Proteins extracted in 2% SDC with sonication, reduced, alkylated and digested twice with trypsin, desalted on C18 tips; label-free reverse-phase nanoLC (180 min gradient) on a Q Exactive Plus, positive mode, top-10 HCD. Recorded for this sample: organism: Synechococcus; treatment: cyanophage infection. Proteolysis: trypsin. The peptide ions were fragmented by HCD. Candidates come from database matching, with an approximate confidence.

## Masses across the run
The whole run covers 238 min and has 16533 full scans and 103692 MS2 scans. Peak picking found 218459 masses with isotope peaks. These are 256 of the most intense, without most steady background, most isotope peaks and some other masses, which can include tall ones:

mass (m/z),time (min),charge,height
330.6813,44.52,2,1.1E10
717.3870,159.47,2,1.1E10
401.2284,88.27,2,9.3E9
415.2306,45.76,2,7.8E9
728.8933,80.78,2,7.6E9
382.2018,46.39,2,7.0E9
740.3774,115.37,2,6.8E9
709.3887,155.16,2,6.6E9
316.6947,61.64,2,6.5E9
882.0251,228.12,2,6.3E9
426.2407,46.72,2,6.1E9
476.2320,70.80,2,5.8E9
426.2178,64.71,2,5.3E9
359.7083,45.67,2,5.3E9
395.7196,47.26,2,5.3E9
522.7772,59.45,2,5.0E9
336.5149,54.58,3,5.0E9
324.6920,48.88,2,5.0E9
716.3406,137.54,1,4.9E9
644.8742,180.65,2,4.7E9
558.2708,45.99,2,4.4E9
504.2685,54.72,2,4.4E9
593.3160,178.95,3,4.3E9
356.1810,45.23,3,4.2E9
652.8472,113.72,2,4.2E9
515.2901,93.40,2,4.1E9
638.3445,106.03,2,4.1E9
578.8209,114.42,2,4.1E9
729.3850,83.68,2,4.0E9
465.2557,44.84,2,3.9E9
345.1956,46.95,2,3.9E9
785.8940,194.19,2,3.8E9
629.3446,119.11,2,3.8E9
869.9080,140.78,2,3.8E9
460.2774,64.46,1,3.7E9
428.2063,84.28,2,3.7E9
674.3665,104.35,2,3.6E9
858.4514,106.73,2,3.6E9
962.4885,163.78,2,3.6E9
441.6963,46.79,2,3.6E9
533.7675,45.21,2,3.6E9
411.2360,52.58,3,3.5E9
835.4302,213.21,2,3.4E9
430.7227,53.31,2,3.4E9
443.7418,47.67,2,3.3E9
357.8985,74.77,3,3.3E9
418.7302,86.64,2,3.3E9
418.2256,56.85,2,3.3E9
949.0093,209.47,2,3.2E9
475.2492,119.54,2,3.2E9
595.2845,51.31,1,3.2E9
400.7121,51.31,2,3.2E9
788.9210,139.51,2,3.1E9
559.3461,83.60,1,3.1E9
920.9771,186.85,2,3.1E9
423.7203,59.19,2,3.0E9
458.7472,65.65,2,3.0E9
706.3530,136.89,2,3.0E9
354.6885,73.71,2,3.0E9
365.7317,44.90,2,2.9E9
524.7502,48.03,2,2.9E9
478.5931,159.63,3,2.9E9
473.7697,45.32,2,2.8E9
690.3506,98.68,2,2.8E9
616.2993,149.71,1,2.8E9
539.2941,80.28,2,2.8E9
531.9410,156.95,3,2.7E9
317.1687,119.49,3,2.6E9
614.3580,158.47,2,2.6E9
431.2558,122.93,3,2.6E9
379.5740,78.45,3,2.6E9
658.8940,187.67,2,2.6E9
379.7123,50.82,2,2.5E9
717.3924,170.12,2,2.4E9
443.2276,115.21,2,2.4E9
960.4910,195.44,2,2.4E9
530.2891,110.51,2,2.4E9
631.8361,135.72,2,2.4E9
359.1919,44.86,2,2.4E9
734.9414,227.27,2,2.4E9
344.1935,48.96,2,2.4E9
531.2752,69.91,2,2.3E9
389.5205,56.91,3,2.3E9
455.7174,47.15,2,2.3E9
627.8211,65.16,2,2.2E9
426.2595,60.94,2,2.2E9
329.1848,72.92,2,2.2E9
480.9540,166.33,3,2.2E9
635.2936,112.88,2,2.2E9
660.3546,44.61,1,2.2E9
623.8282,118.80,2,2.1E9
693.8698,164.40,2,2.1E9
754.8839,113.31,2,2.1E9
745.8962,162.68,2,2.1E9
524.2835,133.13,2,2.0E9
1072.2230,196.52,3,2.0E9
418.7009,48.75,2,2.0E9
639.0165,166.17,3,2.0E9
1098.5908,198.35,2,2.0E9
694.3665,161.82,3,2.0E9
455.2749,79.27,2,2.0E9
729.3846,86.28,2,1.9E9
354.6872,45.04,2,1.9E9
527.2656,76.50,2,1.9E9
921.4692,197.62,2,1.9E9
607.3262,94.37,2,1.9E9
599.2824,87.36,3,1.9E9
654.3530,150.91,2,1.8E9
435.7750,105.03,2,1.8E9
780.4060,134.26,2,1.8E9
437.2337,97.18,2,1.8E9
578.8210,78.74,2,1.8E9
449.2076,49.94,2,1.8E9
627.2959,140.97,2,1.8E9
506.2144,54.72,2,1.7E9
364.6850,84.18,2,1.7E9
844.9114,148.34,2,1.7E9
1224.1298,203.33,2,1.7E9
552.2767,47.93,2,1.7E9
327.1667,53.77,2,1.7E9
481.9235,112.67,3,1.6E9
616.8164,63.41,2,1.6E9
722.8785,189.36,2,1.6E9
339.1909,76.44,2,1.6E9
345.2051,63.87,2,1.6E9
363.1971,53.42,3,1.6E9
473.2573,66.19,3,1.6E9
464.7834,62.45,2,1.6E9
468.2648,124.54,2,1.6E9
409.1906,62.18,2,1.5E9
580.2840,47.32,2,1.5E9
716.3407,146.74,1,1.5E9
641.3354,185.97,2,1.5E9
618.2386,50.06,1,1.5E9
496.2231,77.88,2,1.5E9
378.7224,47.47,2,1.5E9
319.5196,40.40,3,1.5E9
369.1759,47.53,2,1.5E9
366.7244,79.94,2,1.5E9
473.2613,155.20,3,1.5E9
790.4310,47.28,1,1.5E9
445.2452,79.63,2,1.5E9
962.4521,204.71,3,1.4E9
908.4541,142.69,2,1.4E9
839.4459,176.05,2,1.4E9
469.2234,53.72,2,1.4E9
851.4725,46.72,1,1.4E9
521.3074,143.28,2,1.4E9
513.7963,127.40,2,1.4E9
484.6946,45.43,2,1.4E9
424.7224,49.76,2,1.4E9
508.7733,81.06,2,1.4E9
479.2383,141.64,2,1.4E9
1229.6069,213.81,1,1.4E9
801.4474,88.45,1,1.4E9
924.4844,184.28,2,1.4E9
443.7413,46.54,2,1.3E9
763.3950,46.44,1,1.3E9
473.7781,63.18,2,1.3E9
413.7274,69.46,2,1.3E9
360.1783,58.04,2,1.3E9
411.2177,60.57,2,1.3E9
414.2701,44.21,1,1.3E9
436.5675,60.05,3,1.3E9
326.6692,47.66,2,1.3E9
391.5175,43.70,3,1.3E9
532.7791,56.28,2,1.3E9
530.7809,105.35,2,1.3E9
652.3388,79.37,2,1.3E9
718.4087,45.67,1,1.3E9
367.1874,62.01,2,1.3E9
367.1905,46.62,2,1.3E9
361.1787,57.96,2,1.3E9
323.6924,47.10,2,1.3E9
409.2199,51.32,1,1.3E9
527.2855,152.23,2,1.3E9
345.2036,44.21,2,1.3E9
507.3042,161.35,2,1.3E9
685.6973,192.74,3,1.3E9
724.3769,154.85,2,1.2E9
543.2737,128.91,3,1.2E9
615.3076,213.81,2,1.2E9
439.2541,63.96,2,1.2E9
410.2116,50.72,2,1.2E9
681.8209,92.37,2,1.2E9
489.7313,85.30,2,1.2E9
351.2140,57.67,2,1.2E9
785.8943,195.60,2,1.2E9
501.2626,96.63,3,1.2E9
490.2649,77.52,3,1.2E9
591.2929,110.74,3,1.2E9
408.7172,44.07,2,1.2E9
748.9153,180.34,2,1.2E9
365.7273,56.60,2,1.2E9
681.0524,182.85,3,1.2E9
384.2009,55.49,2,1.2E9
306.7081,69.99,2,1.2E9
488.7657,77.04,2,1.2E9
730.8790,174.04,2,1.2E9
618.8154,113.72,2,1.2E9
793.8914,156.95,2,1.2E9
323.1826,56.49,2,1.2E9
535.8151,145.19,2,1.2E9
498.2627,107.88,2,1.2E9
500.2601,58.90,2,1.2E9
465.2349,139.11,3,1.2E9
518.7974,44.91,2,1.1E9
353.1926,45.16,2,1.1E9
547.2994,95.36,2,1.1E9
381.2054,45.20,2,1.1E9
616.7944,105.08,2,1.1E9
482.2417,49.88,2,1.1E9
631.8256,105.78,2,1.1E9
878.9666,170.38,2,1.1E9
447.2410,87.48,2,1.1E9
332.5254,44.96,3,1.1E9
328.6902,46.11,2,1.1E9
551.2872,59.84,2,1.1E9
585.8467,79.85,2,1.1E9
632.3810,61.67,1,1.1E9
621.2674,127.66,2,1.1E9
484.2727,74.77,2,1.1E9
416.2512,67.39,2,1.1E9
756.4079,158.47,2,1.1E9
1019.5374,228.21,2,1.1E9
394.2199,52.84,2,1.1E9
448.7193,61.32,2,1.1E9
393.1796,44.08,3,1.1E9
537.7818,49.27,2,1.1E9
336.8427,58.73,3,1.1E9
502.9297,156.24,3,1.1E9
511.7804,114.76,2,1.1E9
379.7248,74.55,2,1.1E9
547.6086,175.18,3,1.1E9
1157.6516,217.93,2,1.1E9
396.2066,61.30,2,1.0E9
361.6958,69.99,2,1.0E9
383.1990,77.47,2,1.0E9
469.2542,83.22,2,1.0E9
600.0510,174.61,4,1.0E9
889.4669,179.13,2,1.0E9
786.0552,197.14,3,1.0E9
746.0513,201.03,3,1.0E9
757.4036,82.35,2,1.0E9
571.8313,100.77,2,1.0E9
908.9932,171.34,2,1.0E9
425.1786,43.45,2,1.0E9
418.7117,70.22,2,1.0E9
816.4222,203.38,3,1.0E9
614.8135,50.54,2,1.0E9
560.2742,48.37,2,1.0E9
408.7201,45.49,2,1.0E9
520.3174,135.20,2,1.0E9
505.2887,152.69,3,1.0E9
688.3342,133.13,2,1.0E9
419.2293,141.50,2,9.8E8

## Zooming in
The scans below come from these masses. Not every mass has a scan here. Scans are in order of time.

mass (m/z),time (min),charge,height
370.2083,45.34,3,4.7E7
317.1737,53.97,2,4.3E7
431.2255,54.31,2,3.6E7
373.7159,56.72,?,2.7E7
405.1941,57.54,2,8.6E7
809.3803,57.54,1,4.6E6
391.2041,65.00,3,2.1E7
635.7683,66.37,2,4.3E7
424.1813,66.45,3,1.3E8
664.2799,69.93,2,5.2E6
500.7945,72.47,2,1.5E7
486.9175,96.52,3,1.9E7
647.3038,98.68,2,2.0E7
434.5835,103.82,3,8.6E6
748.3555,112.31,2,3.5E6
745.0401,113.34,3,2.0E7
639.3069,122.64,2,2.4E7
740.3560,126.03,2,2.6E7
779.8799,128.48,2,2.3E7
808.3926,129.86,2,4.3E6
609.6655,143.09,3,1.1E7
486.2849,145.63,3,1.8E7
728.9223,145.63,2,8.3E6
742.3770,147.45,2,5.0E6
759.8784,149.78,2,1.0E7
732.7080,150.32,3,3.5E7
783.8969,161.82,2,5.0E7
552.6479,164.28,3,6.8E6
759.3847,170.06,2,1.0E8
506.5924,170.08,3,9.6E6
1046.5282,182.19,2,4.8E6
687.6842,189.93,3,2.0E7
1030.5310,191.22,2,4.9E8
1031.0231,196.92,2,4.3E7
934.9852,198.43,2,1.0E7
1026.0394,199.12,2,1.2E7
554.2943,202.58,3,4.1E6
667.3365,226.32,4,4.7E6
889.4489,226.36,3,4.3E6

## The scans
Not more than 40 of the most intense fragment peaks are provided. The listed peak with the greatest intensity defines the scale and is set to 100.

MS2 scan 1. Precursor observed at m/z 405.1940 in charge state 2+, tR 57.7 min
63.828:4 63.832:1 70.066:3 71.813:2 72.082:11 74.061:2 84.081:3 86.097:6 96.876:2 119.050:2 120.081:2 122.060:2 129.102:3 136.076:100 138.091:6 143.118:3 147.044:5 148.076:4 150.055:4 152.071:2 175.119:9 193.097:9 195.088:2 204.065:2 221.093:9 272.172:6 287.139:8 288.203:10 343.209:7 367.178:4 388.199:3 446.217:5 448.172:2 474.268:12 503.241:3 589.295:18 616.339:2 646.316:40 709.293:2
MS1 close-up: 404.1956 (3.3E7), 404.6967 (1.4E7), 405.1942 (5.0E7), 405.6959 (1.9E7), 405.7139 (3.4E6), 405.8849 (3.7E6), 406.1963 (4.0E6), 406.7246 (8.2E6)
Fragment ions:
175.119  y1 +R
288.203  y2 +I
474.268  y4 +GE
589.295  y5 +N[Deamidated]
646.316  y6 +G
221.093  b2 +YG
193.097  a2
86.097  immonium L/I
136.076  immonium Y
Candidate: YGN[Deamidated]GEIR
Match confidence: firm

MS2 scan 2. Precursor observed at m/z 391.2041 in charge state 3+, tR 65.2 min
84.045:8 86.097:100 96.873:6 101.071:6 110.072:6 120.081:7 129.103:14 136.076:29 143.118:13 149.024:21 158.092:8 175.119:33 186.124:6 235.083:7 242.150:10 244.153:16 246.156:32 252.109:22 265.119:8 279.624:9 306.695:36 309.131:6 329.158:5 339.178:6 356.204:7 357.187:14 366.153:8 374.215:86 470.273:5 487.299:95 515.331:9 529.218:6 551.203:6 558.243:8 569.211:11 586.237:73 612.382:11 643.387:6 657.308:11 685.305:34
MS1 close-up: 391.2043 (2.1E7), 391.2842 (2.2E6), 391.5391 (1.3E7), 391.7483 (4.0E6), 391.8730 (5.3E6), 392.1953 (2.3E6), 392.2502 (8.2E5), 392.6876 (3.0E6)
Fragment ions:
175.119  y1 +R
246.156  y2 +A
374.215  y3 +Q
487.299  y4 +I
244.153  y4(2+)
643.387  y6 +GV
252.109  b2 +NH
309.131  b3 +G
366.153  b4 +G
529.218  b5 +Y
586.237  b6 +G
685.305  b7 +V
158.092  y1-NH3
356.204  y3-H2O
357.187  y3-NH3
470.273  y4-NH3
235.083  b2-NH3
569.211  b6-NH3
558.243  a6
657.308  a7
242.150  internal-IQ
84.045  immonium Q-NH3
86.097  immonium L/I
101.071  immonium Q
110.072  immonium H
136.076  immonium Y
Candidate: NHGGYGVIQAR
Match confidence: firm

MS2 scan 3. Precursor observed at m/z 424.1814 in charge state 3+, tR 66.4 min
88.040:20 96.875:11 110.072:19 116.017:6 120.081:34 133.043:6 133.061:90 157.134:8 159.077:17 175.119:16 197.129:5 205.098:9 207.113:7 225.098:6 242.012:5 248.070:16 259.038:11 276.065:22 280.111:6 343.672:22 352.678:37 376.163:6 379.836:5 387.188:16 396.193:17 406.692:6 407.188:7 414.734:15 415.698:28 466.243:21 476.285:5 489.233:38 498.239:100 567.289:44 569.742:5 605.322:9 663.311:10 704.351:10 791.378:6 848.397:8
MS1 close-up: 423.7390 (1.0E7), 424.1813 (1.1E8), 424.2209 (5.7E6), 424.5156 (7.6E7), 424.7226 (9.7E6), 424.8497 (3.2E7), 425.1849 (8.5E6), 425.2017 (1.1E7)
Fragment ions:
175.119  y1 +R
466.243  y3 +YQ
567.289  y4 +T
704.351  y5 +H
352.678  y5(2+)
791.378  y6 +S
396.193  y6(2+)
848.397  y7 +G
498.239  y8(2+) +F
276.065  b2 +DC[Carbamidomethyl]
343.672  y5-H2O(2+)
387.188  y6-H2O(2+)
415.698  y7-H2O(2+)
489.233  y8-H2O(2+)
569.742  y9-NH3(2+)
88.040  a1
248.070  a2
205.098  internal-FG
225.098  internal-SH
110.072  immonium H
120.081  immonium F
133.043  immonium C(cam)
Candidate: DC[Carbamidomethyl]FGSHTYQR
Match confidence: firm

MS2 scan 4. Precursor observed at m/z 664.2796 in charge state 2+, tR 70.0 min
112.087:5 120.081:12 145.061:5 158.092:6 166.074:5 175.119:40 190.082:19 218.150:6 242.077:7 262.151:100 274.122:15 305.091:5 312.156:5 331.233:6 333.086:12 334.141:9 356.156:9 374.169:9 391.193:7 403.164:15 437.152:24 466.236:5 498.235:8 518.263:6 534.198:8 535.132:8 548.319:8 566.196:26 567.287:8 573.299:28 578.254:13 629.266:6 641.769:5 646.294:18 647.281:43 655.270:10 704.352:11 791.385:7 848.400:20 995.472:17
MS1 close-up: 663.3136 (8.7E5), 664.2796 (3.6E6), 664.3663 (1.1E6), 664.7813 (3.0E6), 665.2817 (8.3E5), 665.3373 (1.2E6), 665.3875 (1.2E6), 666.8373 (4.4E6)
Compared with scan 3, this peptide measures about 57.02 Da heavier. Recurring here: that scan's y1, y3, y4, y5, y6, y7 and y8(2+). Shifted by that mass: scan 3's b2 to 333.086.
Fragment ions:
175.119  y1 +R
466.236  y3 +YQ
567.287  y4 +T
704.352  y5 +H
791.385  y6 +S
848.400  y7 +G
995.472  y8 +F
498.235  y8(2+)
578.254  y9(2+) +C[Carbamidomethyl]
333.086  b2 +[Carbamidomethyl]-DC[Carbamidomethyl]
158.092  y1-NH3
145.061  a1
305.091  a2
655.270  precursor-H2O(2+)
112.087  immonium R-NH3
120.081  immonium F
Candidate: [Carbamidomethyl]-DC[Carbamidomethyl]FGSHTYQR
Match confidence: fair
Other possibilities: D[Carbamidomethyl]C[Carbamidomethyl]FGSHTYQR - speculative
Localization is not certain.

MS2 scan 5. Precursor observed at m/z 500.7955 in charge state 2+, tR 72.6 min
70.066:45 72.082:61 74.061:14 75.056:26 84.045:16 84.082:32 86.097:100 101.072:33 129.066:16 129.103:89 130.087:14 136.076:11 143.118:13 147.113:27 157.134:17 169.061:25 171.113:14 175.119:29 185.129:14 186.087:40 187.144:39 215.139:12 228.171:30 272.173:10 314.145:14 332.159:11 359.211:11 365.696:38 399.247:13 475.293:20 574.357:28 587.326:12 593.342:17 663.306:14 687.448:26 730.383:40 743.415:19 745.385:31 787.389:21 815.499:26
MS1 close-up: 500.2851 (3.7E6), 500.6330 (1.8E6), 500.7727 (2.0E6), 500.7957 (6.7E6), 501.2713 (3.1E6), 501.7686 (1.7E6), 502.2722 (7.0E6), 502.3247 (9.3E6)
Fragment ions:
147.113  y1 +K
475.293  y5
574.357  y6 +V
815.499  y8 +QL
186.087  b2 +GQ
314.145  b3 +Q
129.103  y1-H2O
130.087  y1-NH3
228.171  y2-H2O
399.247  y8-H2O(2+)
169.061  b2-NH3
72.082  immonium V
84.045  immonium Q-NH3
84.082  immonium K-NH3
86.097  immonium L/I
101.072  immonium Q
Candidate: GQQLVASAVK
Match confidence: firm

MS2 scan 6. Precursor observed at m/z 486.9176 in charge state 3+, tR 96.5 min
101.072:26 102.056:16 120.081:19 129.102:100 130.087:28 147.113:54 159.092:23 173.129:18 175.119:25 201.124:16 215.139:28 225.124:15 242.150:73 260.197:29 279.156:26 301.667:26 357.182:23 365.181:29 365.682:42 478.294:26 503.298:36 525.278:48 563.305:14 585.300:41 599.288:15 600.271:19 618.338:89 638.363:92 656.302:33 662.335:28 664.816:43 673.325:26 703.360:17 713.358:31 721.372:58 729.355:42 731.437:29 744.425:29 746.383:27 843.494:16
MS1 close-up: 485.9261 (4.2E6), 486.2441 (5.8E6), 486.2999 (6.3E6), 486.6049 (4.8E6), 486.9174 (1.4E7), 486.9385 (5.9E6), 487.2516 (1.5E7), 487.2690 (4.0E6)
Fragment ions:
147.113  y1 +K
260.197  y2 +L
503.298  y4 +GW
746.383  y6 +QD
673.325  y11(2+)
585.300  b5
713.358  b6 +Q
357.182  b6(2+)
600.271  b10(2+)
129.102  y1-H2O
130.087  y1-NH3
729.355  y6-NH3
365.181  y6-NH3(2+)
664.816  y11-NH3(2+)
201.124  a2
101.072  immonium Q
102.056  immonium E
159.092  immonium W
Candidate: LDREAQQDGWLK
Match confidence: firm

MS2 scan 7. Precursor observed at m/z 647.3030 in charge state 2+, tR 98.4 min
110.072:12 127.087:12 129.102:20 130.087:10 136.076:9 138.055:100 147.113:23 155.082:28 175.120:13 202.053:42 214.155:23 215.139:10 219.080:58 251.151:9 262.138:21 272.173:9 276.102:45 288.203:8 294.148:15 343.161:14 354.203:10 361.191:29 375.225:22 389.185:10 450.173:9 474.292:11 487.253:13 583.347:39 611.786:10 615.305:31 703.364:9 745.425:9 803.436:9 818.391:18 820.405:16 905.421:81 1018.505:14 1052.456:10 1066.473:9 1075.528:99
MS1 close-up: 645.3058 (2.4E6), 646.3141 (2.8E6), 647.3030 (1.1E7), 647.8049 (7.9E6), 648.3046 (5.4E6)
Fragment ions:
147.113  y1 +K
262.138  y2 +D
375.225  y3 +L
474.292  y4 +V
703.364  y6 +ND
818.391  y7 +D
905.421  y8 +S
1018.505  y9 +L
1075.528  y10 +G
611.786  y11(2+) +M[Oxidation]
219.080  b2 +AM[Oxidation]
276.102  b3 +G
389.185  b4 +L
129.102  y1-H2O
130.087  y1-NH3
155.082  b2-CH4SO
361.191  a4
615.305  precursor-CH4SO(2+)
Candidate: AM[Oxidation]GLSDNDVLDK
Match confidence: firm

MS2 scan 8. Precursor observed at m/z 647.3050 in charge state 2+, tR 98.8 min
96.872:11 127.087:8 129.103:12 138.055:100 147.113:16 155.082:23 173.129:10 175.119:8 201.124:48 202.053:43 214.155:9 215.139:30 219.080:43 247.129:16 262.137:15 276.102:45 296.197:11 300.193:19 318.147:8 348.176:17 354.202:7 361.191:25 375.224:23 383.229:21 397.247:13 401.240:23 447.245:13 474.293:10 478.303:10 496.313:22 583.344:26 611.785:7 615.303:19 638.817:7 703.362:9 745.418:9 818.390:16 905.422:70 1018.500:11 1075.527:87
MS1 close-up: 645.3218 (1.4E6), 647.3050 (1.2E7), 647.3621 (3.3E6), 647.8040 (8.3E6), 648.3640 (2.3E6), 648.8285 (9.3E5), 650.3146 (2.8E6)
Same precursor as scan 7 and at about the same time. The peaks in common include that scan's y3, y4, y6, y7, y8, y9, y10 and y11(2+).
Fragment ions:
147.113  y1 +K
262.137  y2 +D
375.224  y3 +L
474.293  y4 +V
703.362  y6 +ND
818.390  y7 +D
905.422  y8 +S
1018.500  y9 +L
1075.527  y10 +G
611.785  y11(2+) +M[Oxidation]
219.080  b2 +AM[Oxidation]
276.102  b3 +G
129.103  y1-H2O
155.082  b2-CH4SO
615.303  precursor-CH4SO(2+)
318.147  internal-M[Oxidation]GL
Candidate: AM[Oxidation]GLSDNDVLDK
Match confidence: firm

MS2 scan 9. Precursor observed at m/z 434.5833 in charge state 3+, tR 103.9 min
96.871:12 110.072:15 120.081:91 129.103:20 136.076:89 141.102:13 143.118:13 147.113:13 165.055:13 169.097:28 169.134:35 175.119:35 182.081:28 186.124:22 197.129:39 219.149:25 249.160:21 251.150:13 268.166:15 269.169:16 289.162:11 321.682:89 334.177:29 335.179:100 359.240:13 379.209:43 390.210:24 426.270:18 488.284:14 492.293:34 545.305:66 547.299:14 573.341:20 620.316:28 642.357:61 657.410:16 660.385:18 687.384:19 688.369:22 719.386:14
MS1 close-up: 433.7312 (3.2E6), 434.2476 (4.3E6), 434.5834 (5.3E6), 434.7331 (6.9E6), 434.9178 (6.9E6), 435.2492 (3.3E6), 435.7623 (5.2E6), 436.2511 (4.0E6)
Fragment ions:
175.119  y1 +R
359.240  y3 +AL
488.284  y4 +E
545.305  y5 +G
642.357  y6 +P
321.682  y6(2+)
379.209  b3 +LQH
492.293  b4 +I
660.385  b6 +PA
110.072  immonium H
Candidate: LQHIPAPGEALR
Match confidence: firm

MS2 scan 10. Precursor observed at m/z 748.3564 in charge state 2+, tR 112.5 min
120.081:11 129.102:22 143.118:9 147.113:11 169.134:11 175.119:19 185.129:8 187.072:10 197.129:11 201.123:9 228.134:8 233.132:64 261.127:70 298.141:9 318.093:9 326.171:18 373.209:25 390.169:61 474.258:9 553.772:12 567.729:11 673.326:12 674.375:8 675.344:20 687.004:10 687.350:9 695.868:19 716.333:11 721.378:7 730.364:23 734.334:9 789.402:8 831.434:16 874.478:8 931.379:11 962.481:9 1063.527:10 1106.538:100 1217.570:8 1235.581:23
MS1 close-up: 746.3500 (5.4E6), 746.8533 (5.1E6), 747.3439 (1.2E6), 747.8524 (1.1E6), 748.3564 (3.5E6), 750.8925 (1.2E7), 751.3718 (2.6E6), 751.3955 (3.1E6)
Fragment ions:
147.113  y1 +K
373.209  y3 +PE
474.258  y4 +T
674.375  y6 +SL
789.402  y7 +D
1106.538  y10 +PGY
553.772  y10(2+)
1235.581  y11 +E
261.127  b2 +M[Oxidation]I
390.169  b3 +E
129.102  y1-H2O
1217.570  y11-H2O
197.129  b2-CH4SO
326.171  b3-CH4SO
233.132  a2
201.123  internal-SL
Candidate: M[Oxidation]IEPGYDSLTPEK
Match confidence: firm

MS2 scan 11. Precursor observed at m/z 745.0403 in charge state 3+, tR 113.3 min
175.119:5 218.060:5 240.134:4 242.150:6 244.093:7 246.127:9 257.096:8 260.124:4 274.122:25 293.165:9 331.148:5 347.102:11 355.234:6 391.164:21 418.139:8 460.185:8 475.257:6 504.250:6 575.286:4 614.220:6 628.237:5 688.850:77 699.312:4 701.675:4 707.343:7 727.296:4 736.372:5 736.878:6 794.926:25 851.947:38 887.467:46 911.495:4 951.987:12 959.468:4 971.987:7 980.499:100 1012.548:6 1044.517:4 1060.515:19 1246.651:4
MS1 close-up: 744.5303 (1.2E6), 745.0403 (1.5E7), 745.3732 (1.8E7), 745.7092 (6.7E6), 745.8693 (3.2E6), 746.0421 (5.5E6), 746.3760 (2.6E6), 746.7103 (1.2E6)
Fragment ions:
175.119  y1 +R
688.850  y12(2+)
794.926  y14(2+) +VL
851.947  y15(2+) +N
887.467  y16(2+) +A
951.987  y17(2+) +E
980.499  y18(2+) +G
1060.515  y19(2+) +C[Carbamidomethyl]
707.343  y19(3+)
274.122  b2 +IC[Carbamidomethyl]
331.148  b3 +G
460.185  b4 +E
736.878  y13-NH3(2+)
971.987  y18-NH3(2+)
628.237  b6-NH3
246.127  a2
218.060  internal-C[Carbamidomethyl]G
347.102  internal-C[Carbamidomethyl]GE
418.139  internal-C[Carbamidomethyl]GEA
Candidate: IC[Carbamidomethyl]GEANVLPSSTNPTRPYTR
Match confidence: good

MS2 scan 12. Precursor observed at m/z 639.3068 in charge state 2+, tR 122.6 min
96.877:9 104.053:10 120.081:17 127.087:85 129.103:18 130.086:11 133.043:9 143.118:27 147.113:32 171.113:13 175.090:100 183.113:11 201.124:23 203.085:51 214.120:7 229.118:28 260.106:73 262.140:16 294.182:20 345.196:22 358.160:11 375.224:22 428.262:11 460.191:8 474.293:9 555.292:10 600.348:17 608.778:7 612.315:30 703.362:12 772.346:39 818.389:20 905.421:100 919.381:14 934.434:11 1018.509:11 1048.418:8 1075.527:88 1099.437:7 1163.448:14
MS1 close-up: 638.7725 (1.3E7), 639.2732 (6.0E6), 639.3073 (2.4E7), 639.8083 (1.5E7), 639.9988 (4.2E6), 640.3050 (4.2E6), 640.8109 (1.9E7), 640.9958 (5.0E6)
Compared with scan 7, this peptide measures about 15.99 Da lighter. The peaks in common include scan 7's y2, y3, y4, y6, y7, y8, y9 and y10. Shifted by that mass: that scan's b2 to 203.085, b3 to 260.106.
Fragment ions:
147.113  y1 +K
262.140  y2 +D
375.224  y3 +L
474.293  y4 +V
703.362  y6 +ND
818.389  y7 +D
905.421  y8 +S
1018.509  y9 +L
1075.527  y10 +G
203.085  b2 +AM
260.106  b3 +G
129.103  y1-H2O
130.086  y1-NH3
175.090  a2
143.118  internal-GL-CO
171.113  internal-GL
183.113  internal-LS-H2O
201.124  internal-LS
229.118  internal-LD
104.053  immonium M
Candidate: AMGLSDNDVLDK
Match confidence: firm

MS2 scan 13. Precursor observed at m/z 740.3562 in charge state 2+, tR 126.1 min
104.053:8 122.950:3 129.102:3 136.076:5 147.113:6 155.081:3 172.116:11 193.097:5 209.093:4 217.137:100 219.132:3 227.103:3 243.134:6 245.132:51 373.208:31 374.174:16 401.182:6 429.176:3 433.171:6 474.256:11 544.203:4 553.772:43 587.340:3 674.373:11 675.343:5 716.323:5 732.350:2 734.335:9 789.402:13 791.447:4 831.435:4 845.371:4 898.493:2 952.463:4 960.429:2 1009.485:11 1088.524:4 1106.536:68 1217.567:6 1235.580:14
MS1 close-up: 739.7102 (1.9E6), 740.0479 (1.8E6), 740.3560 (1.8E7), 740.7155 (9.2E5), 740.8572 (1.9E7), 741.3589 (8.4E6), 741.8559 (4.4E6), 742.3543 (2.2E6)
Relative to scan 10, this peptide measures about 16.00 Da lighter. The peaks in common include that scan's y1, y3, y4, y6, y7, y10, y10(2+) and y11. Moved by the same mass: scan 10's b2 to 245.132, b3 to 374.174.
Fragment ions:
147.113  y1 +K
373.208  y3 +PE
474.256  y4 +T
587.340  y5 +L
674.373  y6 +S
789.402  y7 +D
952.463  y8 +Y
1009.485  y9 +G
1106.536  y10 +P
553.772  y10(2+)
1235.580  y11 +E
245.132  b2 +MI
374.174  b3 +E
129.102  y1-H2O
1088.524  y10-H2O
1217.567  y11-H2O
217.137  a2
155.081  internal-PG
209.093  internal-EP-H2O
227.103  internal-EP
243.134  internal-IE
433.171  internal-PGYD
104.053  immonium M
136.076  immonium Y
Candidate: MIEPGYDSLTPEK
Match confidence: firm

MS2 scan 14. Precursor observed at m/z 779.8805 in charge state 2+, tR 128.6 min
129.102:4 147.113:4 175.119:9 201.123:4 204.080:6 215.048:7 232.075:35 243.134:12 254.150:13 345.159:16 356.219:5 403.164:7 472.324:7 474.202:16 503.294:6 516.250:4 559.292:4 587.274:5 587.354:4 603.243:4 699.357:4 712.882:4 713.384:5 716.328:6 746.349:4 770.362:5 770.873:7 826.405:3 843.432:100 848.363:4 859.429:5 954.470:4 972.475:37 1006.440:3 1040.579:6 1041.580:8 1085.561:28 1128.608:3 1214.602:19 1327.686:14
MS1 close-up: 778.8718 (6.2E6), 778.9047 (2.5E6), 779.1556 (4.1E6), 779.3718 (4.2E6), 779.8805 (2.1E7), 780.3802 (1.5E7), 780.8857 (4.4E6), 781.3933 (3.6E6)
Fragment ions:
175.119  y1 +R
503.294  y4 +TNL
843.432  y7 +PNE
972.475  y8 +E
1085.561  y9 +L
1214.602  y10 +E
1327.686  y11 +L
232.075  b2 +AC[Carbamidomethyl]
345.159  b3 +L
474.202  b4 +E
716.328  b6 +LE
826.405  y7-NH3
954.470  y8-H2O
204.080  a2
770.873  precursor-H2O(2+)
243.134  internal-LE
356.219  internal-LEL
403.164  internal-C[Carbamidomethyl]LE
516.250  internal-C[Carbamidomethyl]LEL
Candidate: AC[Carbamidomethyl]LELEPNETNLR
Match confidence: firm

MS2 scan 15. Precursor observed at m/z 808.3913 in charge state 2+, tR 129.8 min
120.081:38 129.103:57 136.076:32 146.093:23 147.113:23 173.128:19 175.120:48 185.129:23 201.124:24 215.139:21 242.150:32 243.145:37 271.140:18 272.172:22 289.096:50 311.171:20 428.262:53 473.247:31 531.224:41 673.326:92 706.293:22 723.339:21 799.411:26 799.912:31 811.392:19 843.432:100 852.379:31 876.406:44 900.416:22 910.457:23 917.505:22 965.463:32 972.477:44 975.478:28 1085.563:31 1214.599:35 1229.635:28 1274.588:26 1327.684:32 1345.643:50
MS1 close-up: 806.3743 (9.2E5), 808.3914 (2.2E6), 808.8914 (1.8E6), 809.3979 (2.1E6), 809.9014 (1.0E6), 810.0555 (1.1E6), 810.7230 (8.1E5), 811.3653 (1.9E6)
Against scan 14, the neutral mass is about 57.02 Da heavier. The peaks in common include scan 14's y1, y7, y8, y9, y10 and y11. Shifted by that mass: that scan's b2 to 289.096, b4 to 531.224.
Fragment ions:
175.120  y1 +R
843.432  y7
972.477  y8 +E
1085.563  y9 +L
1214.599  y10 +E
1327.684  y11 +L
289.096  b2 +[Carbamidomethyl]-AC[Carbamidomethyl]
531.224  b4 +LE
Candidate: [Carbamidomethyl]-AC[Carbamidomethyl]LELEPNETNLR
Match confidence: good

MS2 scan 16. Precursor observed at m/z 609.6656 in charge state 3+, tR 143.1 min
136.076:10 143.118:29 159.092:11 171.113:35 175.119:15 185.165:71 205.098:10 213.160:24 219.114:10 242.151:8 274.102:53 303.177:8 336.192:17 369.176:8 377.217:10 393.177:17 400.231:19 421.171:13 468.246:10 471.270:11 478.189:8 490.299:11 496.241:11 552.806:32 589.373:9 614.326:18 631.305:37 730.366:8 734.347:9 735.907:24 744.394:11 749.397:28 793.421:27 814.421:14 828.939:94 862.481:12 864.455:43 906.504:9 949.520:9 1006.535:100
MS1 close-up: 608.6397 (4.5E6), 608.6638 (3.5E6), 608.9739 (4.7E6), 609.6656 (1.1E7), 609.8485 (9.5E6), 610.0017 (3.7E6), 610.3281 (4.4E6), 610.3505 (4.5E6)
Fragment ions:
175.119  y1 +R
303.177  y3 +GA
400.231  y4 +P
471.270  y5 +A
735.907  y13(2+)
793.421  y14(2+) +D
828.939  y15(2+) +A
864.455  y16(2+) +A
171.113  b2 +VA
242.151  b3 +A
143.118  a2
421.171  internal-AADY
136.076  immonium Y
Candidate: VAADYERPLEVIAPGAR
Match confidence: firm

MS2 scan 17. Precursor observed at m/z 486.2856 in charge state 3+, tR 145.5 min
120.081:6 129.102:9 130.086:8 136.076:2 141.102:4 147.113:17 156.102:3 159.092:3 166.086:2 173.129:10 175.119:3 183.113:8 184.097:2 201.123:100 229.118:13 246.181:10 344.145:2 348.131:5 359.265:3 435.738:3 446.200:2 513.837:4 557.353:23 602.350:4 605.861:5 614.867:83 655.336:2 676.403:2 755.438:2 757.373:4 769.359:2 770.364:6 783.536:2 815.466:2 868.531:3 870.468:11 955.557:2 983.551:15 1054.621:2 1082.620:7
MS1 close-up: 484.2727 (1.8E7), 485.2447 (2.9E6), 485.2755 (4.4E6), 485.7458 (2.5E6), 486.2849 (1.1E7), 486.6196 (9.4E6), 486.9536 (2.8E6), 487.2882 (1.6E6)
Fragment ions:
147.113  y1 +K
246.181  y2 +V
359.265  y3 +L
783.536  y7
513.837  y9(2+) +SR
557.353  y10(2+) +S
614.867  y11(2+) +D
229.118  b2 +DL
344.145  b3 +D
129.102  y1-H2O
130.086  y1-NH3
605.861  y11-H2O(2+)
201.123  a2
446.200  internal-DSSR
Candidate: DLDSSRPTLLLVK
Match confidence: firm

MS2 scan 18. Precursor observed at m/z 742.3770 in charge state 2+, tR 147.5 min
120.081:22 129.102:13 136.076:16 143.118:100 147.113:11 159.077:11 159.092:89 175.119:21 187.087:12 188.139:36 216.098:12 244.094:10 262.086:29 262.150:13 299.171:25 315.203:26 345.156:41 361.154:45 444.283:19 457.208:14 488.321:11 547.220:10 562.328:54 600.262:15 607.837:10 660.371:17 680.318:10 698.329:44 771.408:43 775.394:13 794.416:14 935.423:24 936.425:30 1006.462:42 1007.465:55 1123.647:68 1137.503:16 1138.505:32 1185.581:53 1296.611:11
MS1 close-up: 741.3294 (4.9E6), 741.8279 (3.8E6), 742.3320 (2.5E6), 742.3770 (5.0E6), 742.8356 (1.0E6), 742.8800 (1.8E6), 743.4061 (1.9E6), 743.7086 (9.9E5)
Fragment ions: -
Candidate: no peptide assigned
Part of the spectrum fits: SAWMAC[Carbamidomethyl]DGDLISR/2 at m/z 741.33, with b2 159.077, y1 175.119, y2 262.150, b3 345.156, y4 488.321, y6 660.371, y7 775.394, y8 935.423, y9 1006.462, y10 1137.503

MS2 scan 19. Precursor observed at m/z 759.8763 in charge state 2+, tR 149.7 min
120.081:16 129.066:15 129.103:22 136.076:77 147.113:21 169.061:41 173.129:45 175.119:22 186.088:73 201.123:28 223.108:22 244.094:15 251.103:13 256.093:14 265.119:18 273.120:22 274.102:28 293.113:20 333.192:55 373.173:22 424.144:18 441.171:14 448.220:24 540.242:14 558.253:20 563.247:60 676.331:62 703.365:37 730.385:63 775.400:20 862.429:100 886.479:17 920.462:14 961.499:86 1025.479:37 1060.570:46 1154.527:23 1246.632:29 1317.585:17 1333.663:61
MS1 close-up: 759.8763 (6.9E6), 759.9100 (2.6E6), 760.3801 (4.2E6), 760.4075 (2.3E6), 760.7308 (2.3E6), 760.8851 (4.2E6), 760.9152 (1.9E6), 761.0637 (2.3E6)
Fragment ions:
147.113  y1 +K
333.192  y2 +W
448.220  y3 +D
563.247  y4 +N[Deamidated]
676.331  y5 +L
775.400  y6 +V
862.429  y7 +S
961.499  y8 +V
1060.570  y9 +V
1246.632  y11 +GE
1333.663  y12 +S
186.088  b2 +GQ
273.120  b3 +S
558.253  b6 +GEV
129.103  y1-H2O
169.061  b2-NH3
256.093  b3-NH3
441.171  b5-H2O
540.242  b6-H2O
274.102  internal-SGE
373.173  internal-SGEV
Candidate: GQSGEVVSVLN[Deamidated]DWK
Match confidence: firm

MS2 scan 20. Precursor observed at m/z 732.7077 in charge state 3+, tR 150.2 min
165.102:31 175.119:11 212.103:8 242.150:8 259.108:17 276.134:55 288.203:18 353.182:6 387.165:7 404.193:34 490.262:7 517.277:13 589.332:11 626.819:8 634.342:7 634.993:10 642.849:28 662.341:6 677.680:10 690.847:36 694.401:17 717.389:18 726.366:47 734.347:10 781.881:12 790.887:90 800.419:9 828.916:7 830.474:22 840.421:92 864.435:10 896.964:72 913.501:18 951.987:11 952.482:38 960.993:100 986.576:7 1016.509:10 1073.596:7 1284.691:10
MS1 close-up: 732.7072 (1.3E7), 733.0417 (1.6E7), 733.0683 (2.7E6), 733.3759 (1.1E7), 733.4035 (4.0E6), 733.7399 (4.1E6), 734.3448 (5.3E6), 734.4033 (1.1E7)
Fragment ions:
175.119  y1 +R
694.401  y5
626.819  y11(2+)
662.341  y12(2+) +A
690.847  y13(2+) +G
726.366  y14(2+) +A
790.887  y15(2+) +E
840.421  y16(2+) +V
896.964  y17(2+) +L
960.993  y18(2+) +Q
276.134  b2 +FQ
404.193  b3 +Q
517.277  b4 +L
781.881  y15-H2O(2+)
951.987  y18-H2O(2+)
952.482  y18-NH3(2+)
1016.509  y19-NH3(2+)
259.108  b2-NH3
387.165  b3-NH3
242.150  internal-QL
Candidate: FQQLVEAGAGGELSDYSLRR
Match confidence: firm

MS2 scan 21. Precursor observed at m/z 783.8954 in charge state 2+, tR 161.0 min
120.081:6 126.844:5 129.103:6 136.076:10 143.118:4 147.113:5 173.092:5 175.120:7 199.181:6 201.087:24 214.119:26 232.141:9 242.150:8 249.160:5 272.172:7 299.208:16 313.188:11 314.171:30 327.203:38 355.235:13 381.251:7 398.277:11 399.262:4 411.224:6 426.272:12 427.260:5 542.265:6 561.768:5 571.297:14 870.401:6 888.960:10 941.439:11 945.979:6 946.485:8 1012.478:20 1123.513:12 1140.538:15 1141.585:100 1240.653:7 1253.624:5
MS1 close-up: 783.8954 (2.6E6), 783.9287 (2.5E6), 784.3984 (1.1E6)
Fragment ions:
147.113  y1 +K
411.224  y3 +TY
542.265  y4 +M
870.401  y7 +DNV
941.439  y8 +A
1012.478  y9 +A
1140.538  y10 +Q
1253.624  y11 +I
201.087  b2 +AE
314.171  b3 +L
427.260  b4 +I
129.103  y1-H2O
1123.513  y10-NH3
561.768  y10-H2O(2+)
173.092  a2
399.262  a4
313.188  internal-IQA
355.235  internal-LIQ
426.272  internal-LIQA
136.076  immonium Y
Candidate: AELIQAADNVMTYK
Match confidence: firm

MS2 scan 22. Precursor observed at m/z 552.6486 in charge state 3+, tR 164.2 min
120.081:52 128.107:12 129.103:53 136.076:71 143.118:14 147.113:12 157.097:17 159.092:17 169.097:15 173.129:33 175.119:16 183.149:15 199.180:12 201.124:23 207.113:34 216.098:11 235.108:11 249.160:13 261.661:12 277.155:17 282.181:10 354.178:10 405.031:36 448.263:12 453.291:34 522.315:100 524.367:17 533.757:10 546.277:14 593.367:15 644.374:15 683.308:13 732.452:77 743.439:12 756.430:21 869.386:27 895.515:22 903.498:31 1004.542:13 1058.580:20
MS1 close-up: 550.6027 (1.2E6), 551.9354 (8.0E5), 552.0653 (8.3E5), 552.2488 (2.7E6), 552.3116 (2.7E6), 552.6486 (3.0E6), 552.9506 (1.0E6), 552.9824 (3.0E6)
Fragment ions:
175.119  y1 +R
522.315  y4 +PIH
261.661  y4(2+)
732.452  y6 +PI
895.515  y7 +Y
448.263  y7(2+)
1058.580  y8 +Y
157.097  b2 +GV
354.178  b4-H2O
129.103  a2
216.098  internal-NT
249.160  internal-IY-CO
277.155  internal-IY
136.076  immonium Y
Candidate: GVNTIIYYPIPIHR
Match confidence: good

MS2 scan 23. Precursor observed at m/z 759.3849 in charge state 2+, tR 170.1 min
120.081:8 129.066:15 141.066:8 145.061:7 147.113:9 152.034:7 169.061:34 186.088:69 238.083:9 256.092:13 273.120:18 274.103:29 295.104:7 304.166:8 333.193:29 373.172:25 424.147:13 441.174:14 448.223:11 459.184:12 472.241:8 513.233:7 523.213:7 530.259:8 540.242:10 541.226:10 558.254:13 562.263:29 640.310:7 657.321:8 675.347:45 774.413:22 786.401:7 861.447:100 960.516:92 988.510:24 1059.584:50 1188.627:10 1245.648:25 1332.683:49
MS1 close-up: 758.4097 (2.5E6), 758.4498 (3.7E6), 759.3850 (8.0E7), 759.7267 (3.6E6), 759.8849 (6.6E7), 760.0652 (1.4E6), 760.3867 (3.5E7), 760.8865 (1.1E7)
Against scan 19, this peptide measures about 0.98 Da lighter. Shared peaks include that scan's b2, b3, b6, y1, y2 and y3. Shifted by that mass: that scan's y4 to 562.263, y5 to 675.347, y6 to 774.413, y7 to 861.447, y8 to 960.516.
Fragment ions:
147.113  y1 +K
333.193  y2 +W
448.223  y3 +D
562.263  y4 +N
675.347  y5 +L
774.413  y6 +V
861.447  y7 +S
960.516  y8 +V
1059.584  y9 +V
1188.627  y10 +E
1245.648  y11 +G
1332.683  y12 +S
186.088  b2 +GQ
273.120  b3 +S
459.184  b5 +GE
558.254  b6 +V
657.321  b7 +V
169.061  b2-NH3
256.092  b3-NH3
441.174  b5-H2O
540.242  b6-H2O
541.226  b6-NH3
530.259  a6
145.061  internal-SG
274.103  internal-SGE
373.172  internal-SGEV
Candidate: GQSGEVVSVLNDWK
Match confidence: firm

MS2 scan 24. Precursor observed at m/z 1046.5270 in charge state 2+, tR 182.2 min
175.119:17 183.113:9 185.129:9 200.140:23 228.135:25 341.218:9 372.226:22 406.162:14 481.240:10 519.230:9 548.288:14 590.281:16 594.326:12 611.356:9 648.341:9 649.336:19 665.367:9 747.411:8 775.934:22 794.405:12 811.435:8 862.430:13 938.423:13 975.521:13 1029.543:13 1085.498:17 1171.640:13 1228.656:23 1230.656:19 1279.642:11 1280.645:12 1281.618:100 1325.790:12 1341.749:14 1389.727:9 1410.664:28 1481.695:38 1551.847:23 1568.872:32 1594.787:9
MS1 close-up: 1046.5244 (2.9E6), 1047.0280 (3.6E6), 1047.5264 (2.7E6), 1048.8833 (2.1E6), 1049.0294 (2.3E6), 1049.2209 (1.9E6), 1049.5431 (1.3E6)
Fragment ions:
175.119  y1 +R
548.288  y4 +P[Oxidation]M[Oxidation]I
649.336  y5 +T
938.423  y8 +SSD
1085.498  y9 +F
1281.618  y11 +PV
1410.664  y12 +E
1481.695  y13 +A
1594.787  y14 +L
611.356  b6
811.435  b8 +AE
481.240  b5-NH3
594.326  b6-NH3
665.367  b7-NH3
794.405  b8-NH3
185.129  internal-LA
200.140  internal-NL-CO
228.135  internal-NL
Candidate: GIVNNLAEPVFSSDTP[Oxidation]M[Oxidation]IR
Match confidence: fair

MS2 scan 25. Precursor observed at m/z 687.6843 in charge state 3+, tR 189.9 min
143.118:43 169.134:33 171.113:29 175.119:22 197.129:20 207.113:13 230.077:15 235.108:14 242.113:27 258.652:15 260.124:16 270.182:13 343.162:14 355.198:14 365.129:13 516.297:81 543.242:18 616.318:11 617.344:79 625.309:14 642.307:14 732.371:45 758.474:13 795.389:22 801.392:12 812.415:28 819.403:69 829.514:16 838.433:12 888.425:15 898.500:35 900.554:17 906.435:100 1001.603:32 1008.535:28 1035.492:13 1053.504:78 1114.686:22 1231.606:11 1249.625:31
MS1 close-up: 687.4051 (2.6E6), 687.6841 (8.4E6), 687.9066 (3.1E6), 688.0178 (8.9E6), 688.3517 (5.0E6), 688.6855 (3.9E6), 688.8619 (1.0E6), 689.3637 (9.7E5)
Fragment ions:
175.119  y1 +R
516.297  y4 +PMI
258.652  y4(2+)
617.344  y5 +T
732.371  y6 +D
819.403  y7 +S
906.435  y8 +S
1053.504  y9 +F
1249.625  y11 +PV
171.113  b2 +GI
270.182  b3 +V
812.415  b8
1008.535  b10 +PV
801.392  y7-H2O
888.425  y8-H2O
1035.492  y9-H2O
1231.606  y11-H2O
795.389  b8-NH3
143.118  a2
169.134  internal-PV-CO
197.129  internal-PV
207.113  internal-FS-CO
230.077  internal-N[Deamidated]N
235.108  internal-FS
343.162  internal-N[Deamidated]NL
Candidate: GIVN[Deamidated]NLAEPVFSSDTPMIR
Match confidence: tentative
Other possibilities: GIVNN[Deamidated]LAEPVFSSDTPMIR - tentative
Localization is not certain.

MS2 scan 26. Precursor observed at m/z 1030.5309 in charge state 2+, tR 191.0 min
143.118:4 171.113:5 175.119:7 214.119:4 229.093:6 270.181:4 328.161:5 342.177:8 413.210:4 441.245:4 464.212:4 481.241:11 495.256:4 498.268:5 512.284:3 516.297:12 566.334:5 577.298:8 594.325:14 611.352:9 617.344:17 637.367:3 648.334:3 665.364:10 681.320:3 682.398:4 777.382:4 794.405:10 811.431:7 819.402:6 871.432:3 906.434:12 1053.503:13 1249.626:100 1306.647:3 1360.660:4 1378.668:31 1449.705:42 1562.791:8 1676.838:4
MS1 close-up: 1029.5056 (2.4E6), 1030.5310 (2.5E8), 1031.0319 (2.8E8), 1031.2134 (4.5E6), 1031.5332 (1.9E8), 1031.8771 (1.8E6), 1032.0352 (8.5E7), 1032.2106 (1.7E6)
Fragment ions:
175.119  y1 +R
516.297  y4 +PMI
617.344  y5 +T
819.402  y7 +SD
906.434  y8 +S
1053.503  y9 +F
1249.626  y11 +PV
1378.668  y12 +E
1449.705  y13 +A
1562.791  y14 +L
1676.838  y15 +N
171.113  b2 +GI
270.181  b3 +V
498.268  b5 +NN
611.352  b6 +L
811.431  b8 +AE
1360.660  y12-H2O
681.320  y12-NH3(2+)
481.241  b5-NH3
594.325  b6-NH3
665.364  b7-NH3
794.405  b8-NH3
143.118  a2
214.119  internal-VN
229.093  internal-NN
328.161  internal-VNN
342.177  internal-NNL
441.245  internal-IVNN
Candidate: GIVNNLAEPVFSSDTPMIR
Match confidence: firm

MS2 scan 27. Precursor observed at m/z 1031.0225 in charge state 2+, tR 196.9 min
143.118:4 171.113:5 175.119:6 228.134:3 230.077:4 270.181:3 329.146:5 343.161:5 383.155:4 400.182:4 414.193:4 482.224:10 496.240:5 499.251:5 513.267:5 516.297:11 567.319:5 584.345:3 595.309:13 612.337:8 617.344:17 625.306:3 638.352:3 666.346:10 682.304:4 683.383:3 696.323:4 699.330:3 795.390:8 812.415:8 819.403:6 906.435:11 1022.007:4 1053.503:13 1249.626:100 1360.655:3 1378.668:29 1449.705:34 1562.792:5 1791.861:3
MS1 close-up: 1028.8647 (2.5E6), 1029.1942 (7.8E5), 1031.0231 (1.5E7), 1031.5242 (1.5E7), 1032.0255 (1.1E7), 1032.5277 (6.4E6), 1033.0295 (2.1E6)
Compared with scan 26, the neutral mass is about 0.98 Da heavier. The peaks in common include that scan's y5, y7, y8, y9, y11, y12, y13 and y14. Moved by the same mass: that scan's b5 to 499.251, b6 to 612.337, b8 to 812.415.
Fragment ions:
175.119  y1 +R
516.297  y4 +PMI
617.344  y5 +T
819.403  y7 +SD
906.435  y8 +S
1053.503  y9 +F
1249.626  y11 +PV
1378.668  y12 +E
1449.705  y13 +A
1562.792  y14 +L
1791.861  y16 +N[Deamidated]N
171.113  b2 +GI
270.181  b3 +V
499.251  b5 +N[Deamidated]N
612.337  b6 +L
812.415  b8 +AE
1360.655  y12-H2O
482.224  b5-NH3
595.309  b6-NH3
666.346  b7-NH3
795.390  b8-NH3
143.118  a2
1022.007  precursor-H2O(2+)
228.134  internal-NL
230.077  internal-N[Deamidated]N
329.146  internal-VN[Deamidated]N
343.161  internal-N[Deamidated]NL
Candidate: GIVN[Deamidated]NLAEPVFSSDTPMIR
Match confidence: fair
Other possibilities: GIVNN[Deamidated]LAEPVFSSDTPMIR - speculative
Localization is not certain.

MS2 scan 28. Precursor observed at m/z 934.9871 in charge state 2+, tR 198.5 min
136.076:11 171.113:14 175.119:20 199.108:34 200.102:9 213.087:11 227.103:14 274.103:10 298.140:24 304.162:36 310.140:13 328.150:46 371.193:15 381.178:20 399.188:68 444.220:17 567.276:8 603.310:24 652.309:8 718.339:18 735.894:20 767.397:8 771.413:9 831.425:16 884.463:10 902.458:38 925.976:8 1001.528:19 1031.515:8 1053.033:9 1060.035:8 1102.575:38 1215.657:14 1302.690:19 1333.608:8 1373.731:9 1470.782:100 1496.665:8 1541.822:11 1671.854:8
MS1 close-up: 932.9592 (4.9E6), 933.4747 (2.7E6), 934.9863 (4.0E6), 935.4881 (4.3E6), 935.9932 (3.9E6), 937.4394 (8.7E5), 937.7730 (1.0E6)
Fragment ions:
175.119  y1 +R
304.162  y2 +E
603.310  y5 +ALD
718.339  y6 +D
831.425  y7 +I
902.458  y8 +A
1001.528  y9 +V
1102.575  y10 +T
1215.657  y11 +L
1302.690  y12 +S
1373.731  y13 +A
1470.782  y14 +P
735.894  y14(2+)
1541.822  y15 +A
771.413  y15(2+)
884.463  y17(2+) +PE
199.108  b2 +TP
328.150  b3 +E
399.188  b4 +A
567.276  b6 +PA
767.397  b8 +SL
310.140  b3-H2O
381.178  b4-H2O
171.113  a2
371.193  a4
925.976  precursor-H2O(2+)
227.103  internal-PE
298.140  internal-PEA
Candidate: TPEAPASLTVAIDALDER
Match confidence: firm

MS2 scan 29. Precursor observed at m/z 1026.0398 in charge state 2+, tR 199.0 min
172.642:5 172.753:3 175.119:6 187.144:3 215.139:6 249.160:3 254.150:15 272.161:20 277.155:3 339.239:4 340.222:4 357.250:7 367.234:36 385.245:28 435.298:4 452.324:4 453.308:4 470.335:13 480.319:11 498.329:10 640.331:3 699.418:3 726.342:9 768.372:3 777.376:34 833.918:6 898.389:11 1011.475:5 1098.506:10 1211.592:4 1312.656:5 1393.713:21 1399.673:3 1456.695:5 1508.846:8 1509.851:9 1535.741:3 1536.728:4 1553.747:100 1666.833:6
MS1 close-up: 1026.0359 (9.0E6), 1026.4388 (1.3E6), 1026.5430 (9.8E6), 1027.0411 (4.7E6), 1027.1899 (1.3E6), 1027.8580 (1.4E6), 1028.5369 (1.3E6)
Fragment ions:
175.119  y1 +R
726.342  y6
898.389  y8 +GD
1011.475  y9 +L
1098.506  y10 +S
1211.592  y11 +L
1399.673  y13 +ST
1456.695  y14 +G
1553.747  y15 +P
777.376  y15(2+)
1666.833  y16 +L
833.918  y16(2+)
272.161  b3 +GLT
385.245  b4 +L
498.329  b5 +L
1535.741  y15-H2O
1536.728  y15-NH3
768.372  y15-H2O(2+)
254.150  b3-H2O
367.234  b4-H2O
480.319  b5-H2O
357.250  a4
470.335  a5
187.144  internal-LT-CO
215.139  internal-LT
Candidate: GLTLLPGSTLSLGDSTSFER
Match confidence: firm

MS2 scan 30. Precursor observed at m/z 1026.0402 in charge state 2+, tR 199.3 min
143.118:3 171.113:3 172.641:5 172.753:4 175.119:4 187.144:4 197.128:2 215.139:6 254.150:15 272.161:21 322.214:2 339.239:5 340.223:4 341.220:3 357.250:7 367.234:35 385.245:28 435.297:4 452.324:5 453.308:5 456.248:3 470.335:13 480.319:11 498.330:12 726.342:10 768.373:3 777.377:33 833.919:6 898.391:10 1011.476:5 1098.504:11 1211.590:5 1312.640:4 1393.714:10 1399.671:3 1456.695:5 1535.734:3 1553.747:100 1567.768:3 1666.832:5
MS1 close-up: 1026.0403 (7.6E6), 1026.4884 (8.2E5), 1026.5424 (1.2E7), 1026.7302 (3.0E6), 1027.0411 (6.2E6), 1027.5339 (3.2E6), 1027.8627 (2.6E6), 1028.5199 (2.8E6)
Same precursor as scan 29 and at about the same time. Shared peaks include scan 29's y10, y11, y13, y14, y15, y15(2+), y16 and y16(2+).
Fragment ions:
175.119  y1 +R
726.342  y6
898.391  y8 +GD
1011.476  y9 +L
1098.504  y10 +S
1211.590  y11 +L
1312.640  y12 +T
1399.671  y13 +S
1456.695  y14 +G
1553.747  y15 +P
777.377  y15(2+)
1666.832  y16 +L
833.919  y16(2+)
171.113  b2 +GL
272.161  b3 +T
385.245  b4 +L
498.330  b5 +L
1535.734  y15-H2O
768.373  y15-H2O(2+)
254.150  b3-H2O
367.234  b4-H2O
480.319  b5-H2O
143.118  a2
357.250  a4
470.335  a5
187.144  internal-LT-CO
197.128  internal-LT-H2O
215.139  internal-LT
456.248  internal-PGSTL
Candidate: GLTLLPGSTLSLGDSTSFER
Match confidence: firm

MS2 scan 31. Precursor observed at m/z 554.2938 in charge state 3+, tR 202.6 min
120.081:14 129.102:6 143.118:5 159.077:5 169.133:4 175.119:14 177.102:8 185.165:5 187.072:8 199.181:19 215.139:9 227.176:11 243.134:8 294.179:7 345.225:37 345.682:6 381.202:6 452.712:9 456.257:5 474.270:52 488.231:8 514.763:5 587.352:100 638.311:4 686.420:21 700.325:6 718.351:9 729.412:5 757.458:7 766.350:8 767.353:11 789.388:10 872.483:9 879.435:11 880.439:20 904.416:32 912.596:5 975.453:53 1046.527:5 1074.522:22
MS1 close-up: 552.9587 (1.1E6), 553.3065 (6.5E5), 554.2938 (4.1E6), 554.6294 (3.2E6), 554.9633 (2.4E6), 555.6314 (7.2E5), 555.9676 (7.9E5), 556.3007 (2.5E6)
Fragment ions:
175.119  y1 +R
345.225  y3 +GL
474.270  y4 +E
587.352  y5 +L
294.179  y5(2+)
686.420  y6 +V
757.458  y7 +A
872.483  y8 +D
718.351  b6
789.388  b7 +A
904.416  b8 +D
452.712  b8(2+)
975.453  b9 +A
488.231  b9(2+)
1074.522  b10 +V
456.257  y4-H2O
177.102  a2
1046.527  a10
159.077  internal-AD-CO
187.072  internal-AD
215.139  internal-EL-CO
243.134  internal-EL
120.081  immonium F
Candidate: GFDRELADAVLEGLR
Match confidence: firm

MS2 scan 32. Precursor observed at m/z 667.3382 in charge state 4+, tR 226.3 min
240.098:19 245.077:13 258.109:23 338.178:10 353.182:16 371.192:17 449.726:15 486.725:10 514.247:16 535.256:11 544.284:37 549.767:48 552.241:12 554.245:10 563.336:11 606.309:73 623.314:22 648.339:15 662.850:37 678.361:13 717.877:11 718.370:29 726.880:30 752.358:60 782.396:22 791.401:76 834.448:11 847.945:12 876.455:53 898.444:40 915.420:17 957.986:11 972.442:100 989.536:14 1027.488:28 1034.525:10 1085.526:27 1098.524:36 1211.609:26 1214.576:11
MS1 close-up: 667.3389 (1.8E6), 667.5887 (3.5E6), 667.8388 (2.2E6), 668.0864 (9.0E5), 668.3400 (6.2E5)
Fragment ions:
563.336  y4
678.361  y5 +D
898.444  y7 +GY
449.726  y7(2+)
1027.488  y8 +E
514.247  y8(2+)
1098.524  y9 +A
549.767  y9(2+)
1211.609  y10 +L
606.309  y10(2+)
662.850  y11(2+) +I
726.880  y12(2+) +Q
791.401  y13(2+) +E
847.945  y14(2+) +I
876.455  y15(2+) +G
957.986  y16(2+) +Y
623.314  b6
752.358  b7 +E
915.420  b8 +Y
972.442  b9 +G
486.725  b9(2+)
1085.526  b10 +I
1214.576  b11 +E
834.448  y7-CH4SO
1034.525  y9-CH4SO
717.877  y12-H2O(2+)
718.370  y12-NH3(2+)
782.396  y13-H2O(2+)
240.098  internal-EQ-H2O
258.109  internal-EQ
353.182  internal-IEQ-H2O
371.192  internal-IEQ
Candidate: TVHN[Deamidated]GIEYGIEQILAEGYDLM[Oxidation]KR
Match confidence: good

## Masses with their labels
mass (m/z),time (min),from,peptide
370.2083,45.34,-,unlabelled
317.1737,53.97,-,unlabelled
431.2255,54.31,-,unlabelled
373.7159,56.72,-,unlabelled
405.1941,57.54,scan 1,YGN[Deamidated]GEIR
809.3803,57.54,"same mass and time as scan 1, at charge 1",YGN[Deamidated]GEIR
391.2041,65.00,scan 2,NHGGYGVIQAR
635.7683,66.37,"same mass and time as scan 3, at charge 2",DC[Carbamidomethyl]FGSHTYQR
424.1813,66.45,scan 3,DC[Carbamidomethyl]FGSHTYQR
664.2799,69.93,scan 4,[Carbamidomethyl]-DC[Carbamidomethyl]FGSHTYQR (site uncertain)
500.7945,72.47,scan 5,GQQLVASAVK
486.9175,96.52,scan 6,LDREAQQDGWLK
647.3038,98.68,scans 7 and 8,AM[Oxidation]GLSDNDVLDK
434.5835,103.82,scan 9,LQHIPAPGEALR
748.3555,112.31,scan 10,M[Oxidation]IEPGYDSLTPEK
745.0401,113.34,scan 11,IC[Carbamidomethyl]GEANVLPSSTNPTRPYTR
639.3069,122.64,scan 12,AMGLSDNDVLDK
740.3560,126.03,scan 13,MIEPGYDSLTPEK
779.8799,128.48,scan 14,AC[Carbamidomethyl]LELEPNETNLR
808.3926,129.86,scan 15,[Carbamidomethyl]-AC[Carbamidomethyl]LELEPNETNLR
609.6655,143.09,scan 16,VAADYERPLEVIAPGAR
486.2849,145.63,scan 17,DLDSSRPTLLLVK
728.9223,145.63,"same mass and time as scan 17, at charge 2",DLDSSRPTLLLVK
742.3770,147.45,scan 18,unlabelled
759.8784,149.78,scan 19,GQSGEVVSVLN[Deamidated]DWK
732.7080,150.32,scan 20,FQQLVEAGAGGELSDYSLRR
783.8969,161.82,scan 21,AELIQAADNVMTYK
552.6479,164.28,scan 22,GVNTIIYYPIPIHR
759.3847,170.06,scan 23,GQSGEVVSVLNDWK
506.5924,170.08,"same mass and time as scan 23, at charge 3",GQSGEVVSVLNDWK
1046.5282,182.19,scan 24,GIVNNLAEPVFSSDTP[Oxidation]M[Oxidation]IR (uncertain)
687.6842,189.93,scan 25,GIVN[Deamidated]NLAEPVFSSDTPMIR (site uncertain)
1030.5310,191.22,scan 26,GIVNNLAEPVFSSDTPMIR
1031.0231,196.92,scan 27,GIVN[Deamidated]NLAEPVFSSDTPMIR (site uncertain)
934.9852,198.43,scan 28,TPEAPASLTVAIDALDER
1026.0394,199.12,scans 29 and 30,GLTLLPGSTLSLGDSTSFER
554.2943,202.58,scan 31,GFDRELADAVLEGLR
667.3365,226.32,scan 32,TVHN[Deamidated]GIEYGIEQILAEGYDLM[Oxidation]KR
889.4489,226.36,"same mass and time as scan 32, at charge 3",TVHN[Deamidated]GIEYGIEQILAEGYDLM[Oxidation]KR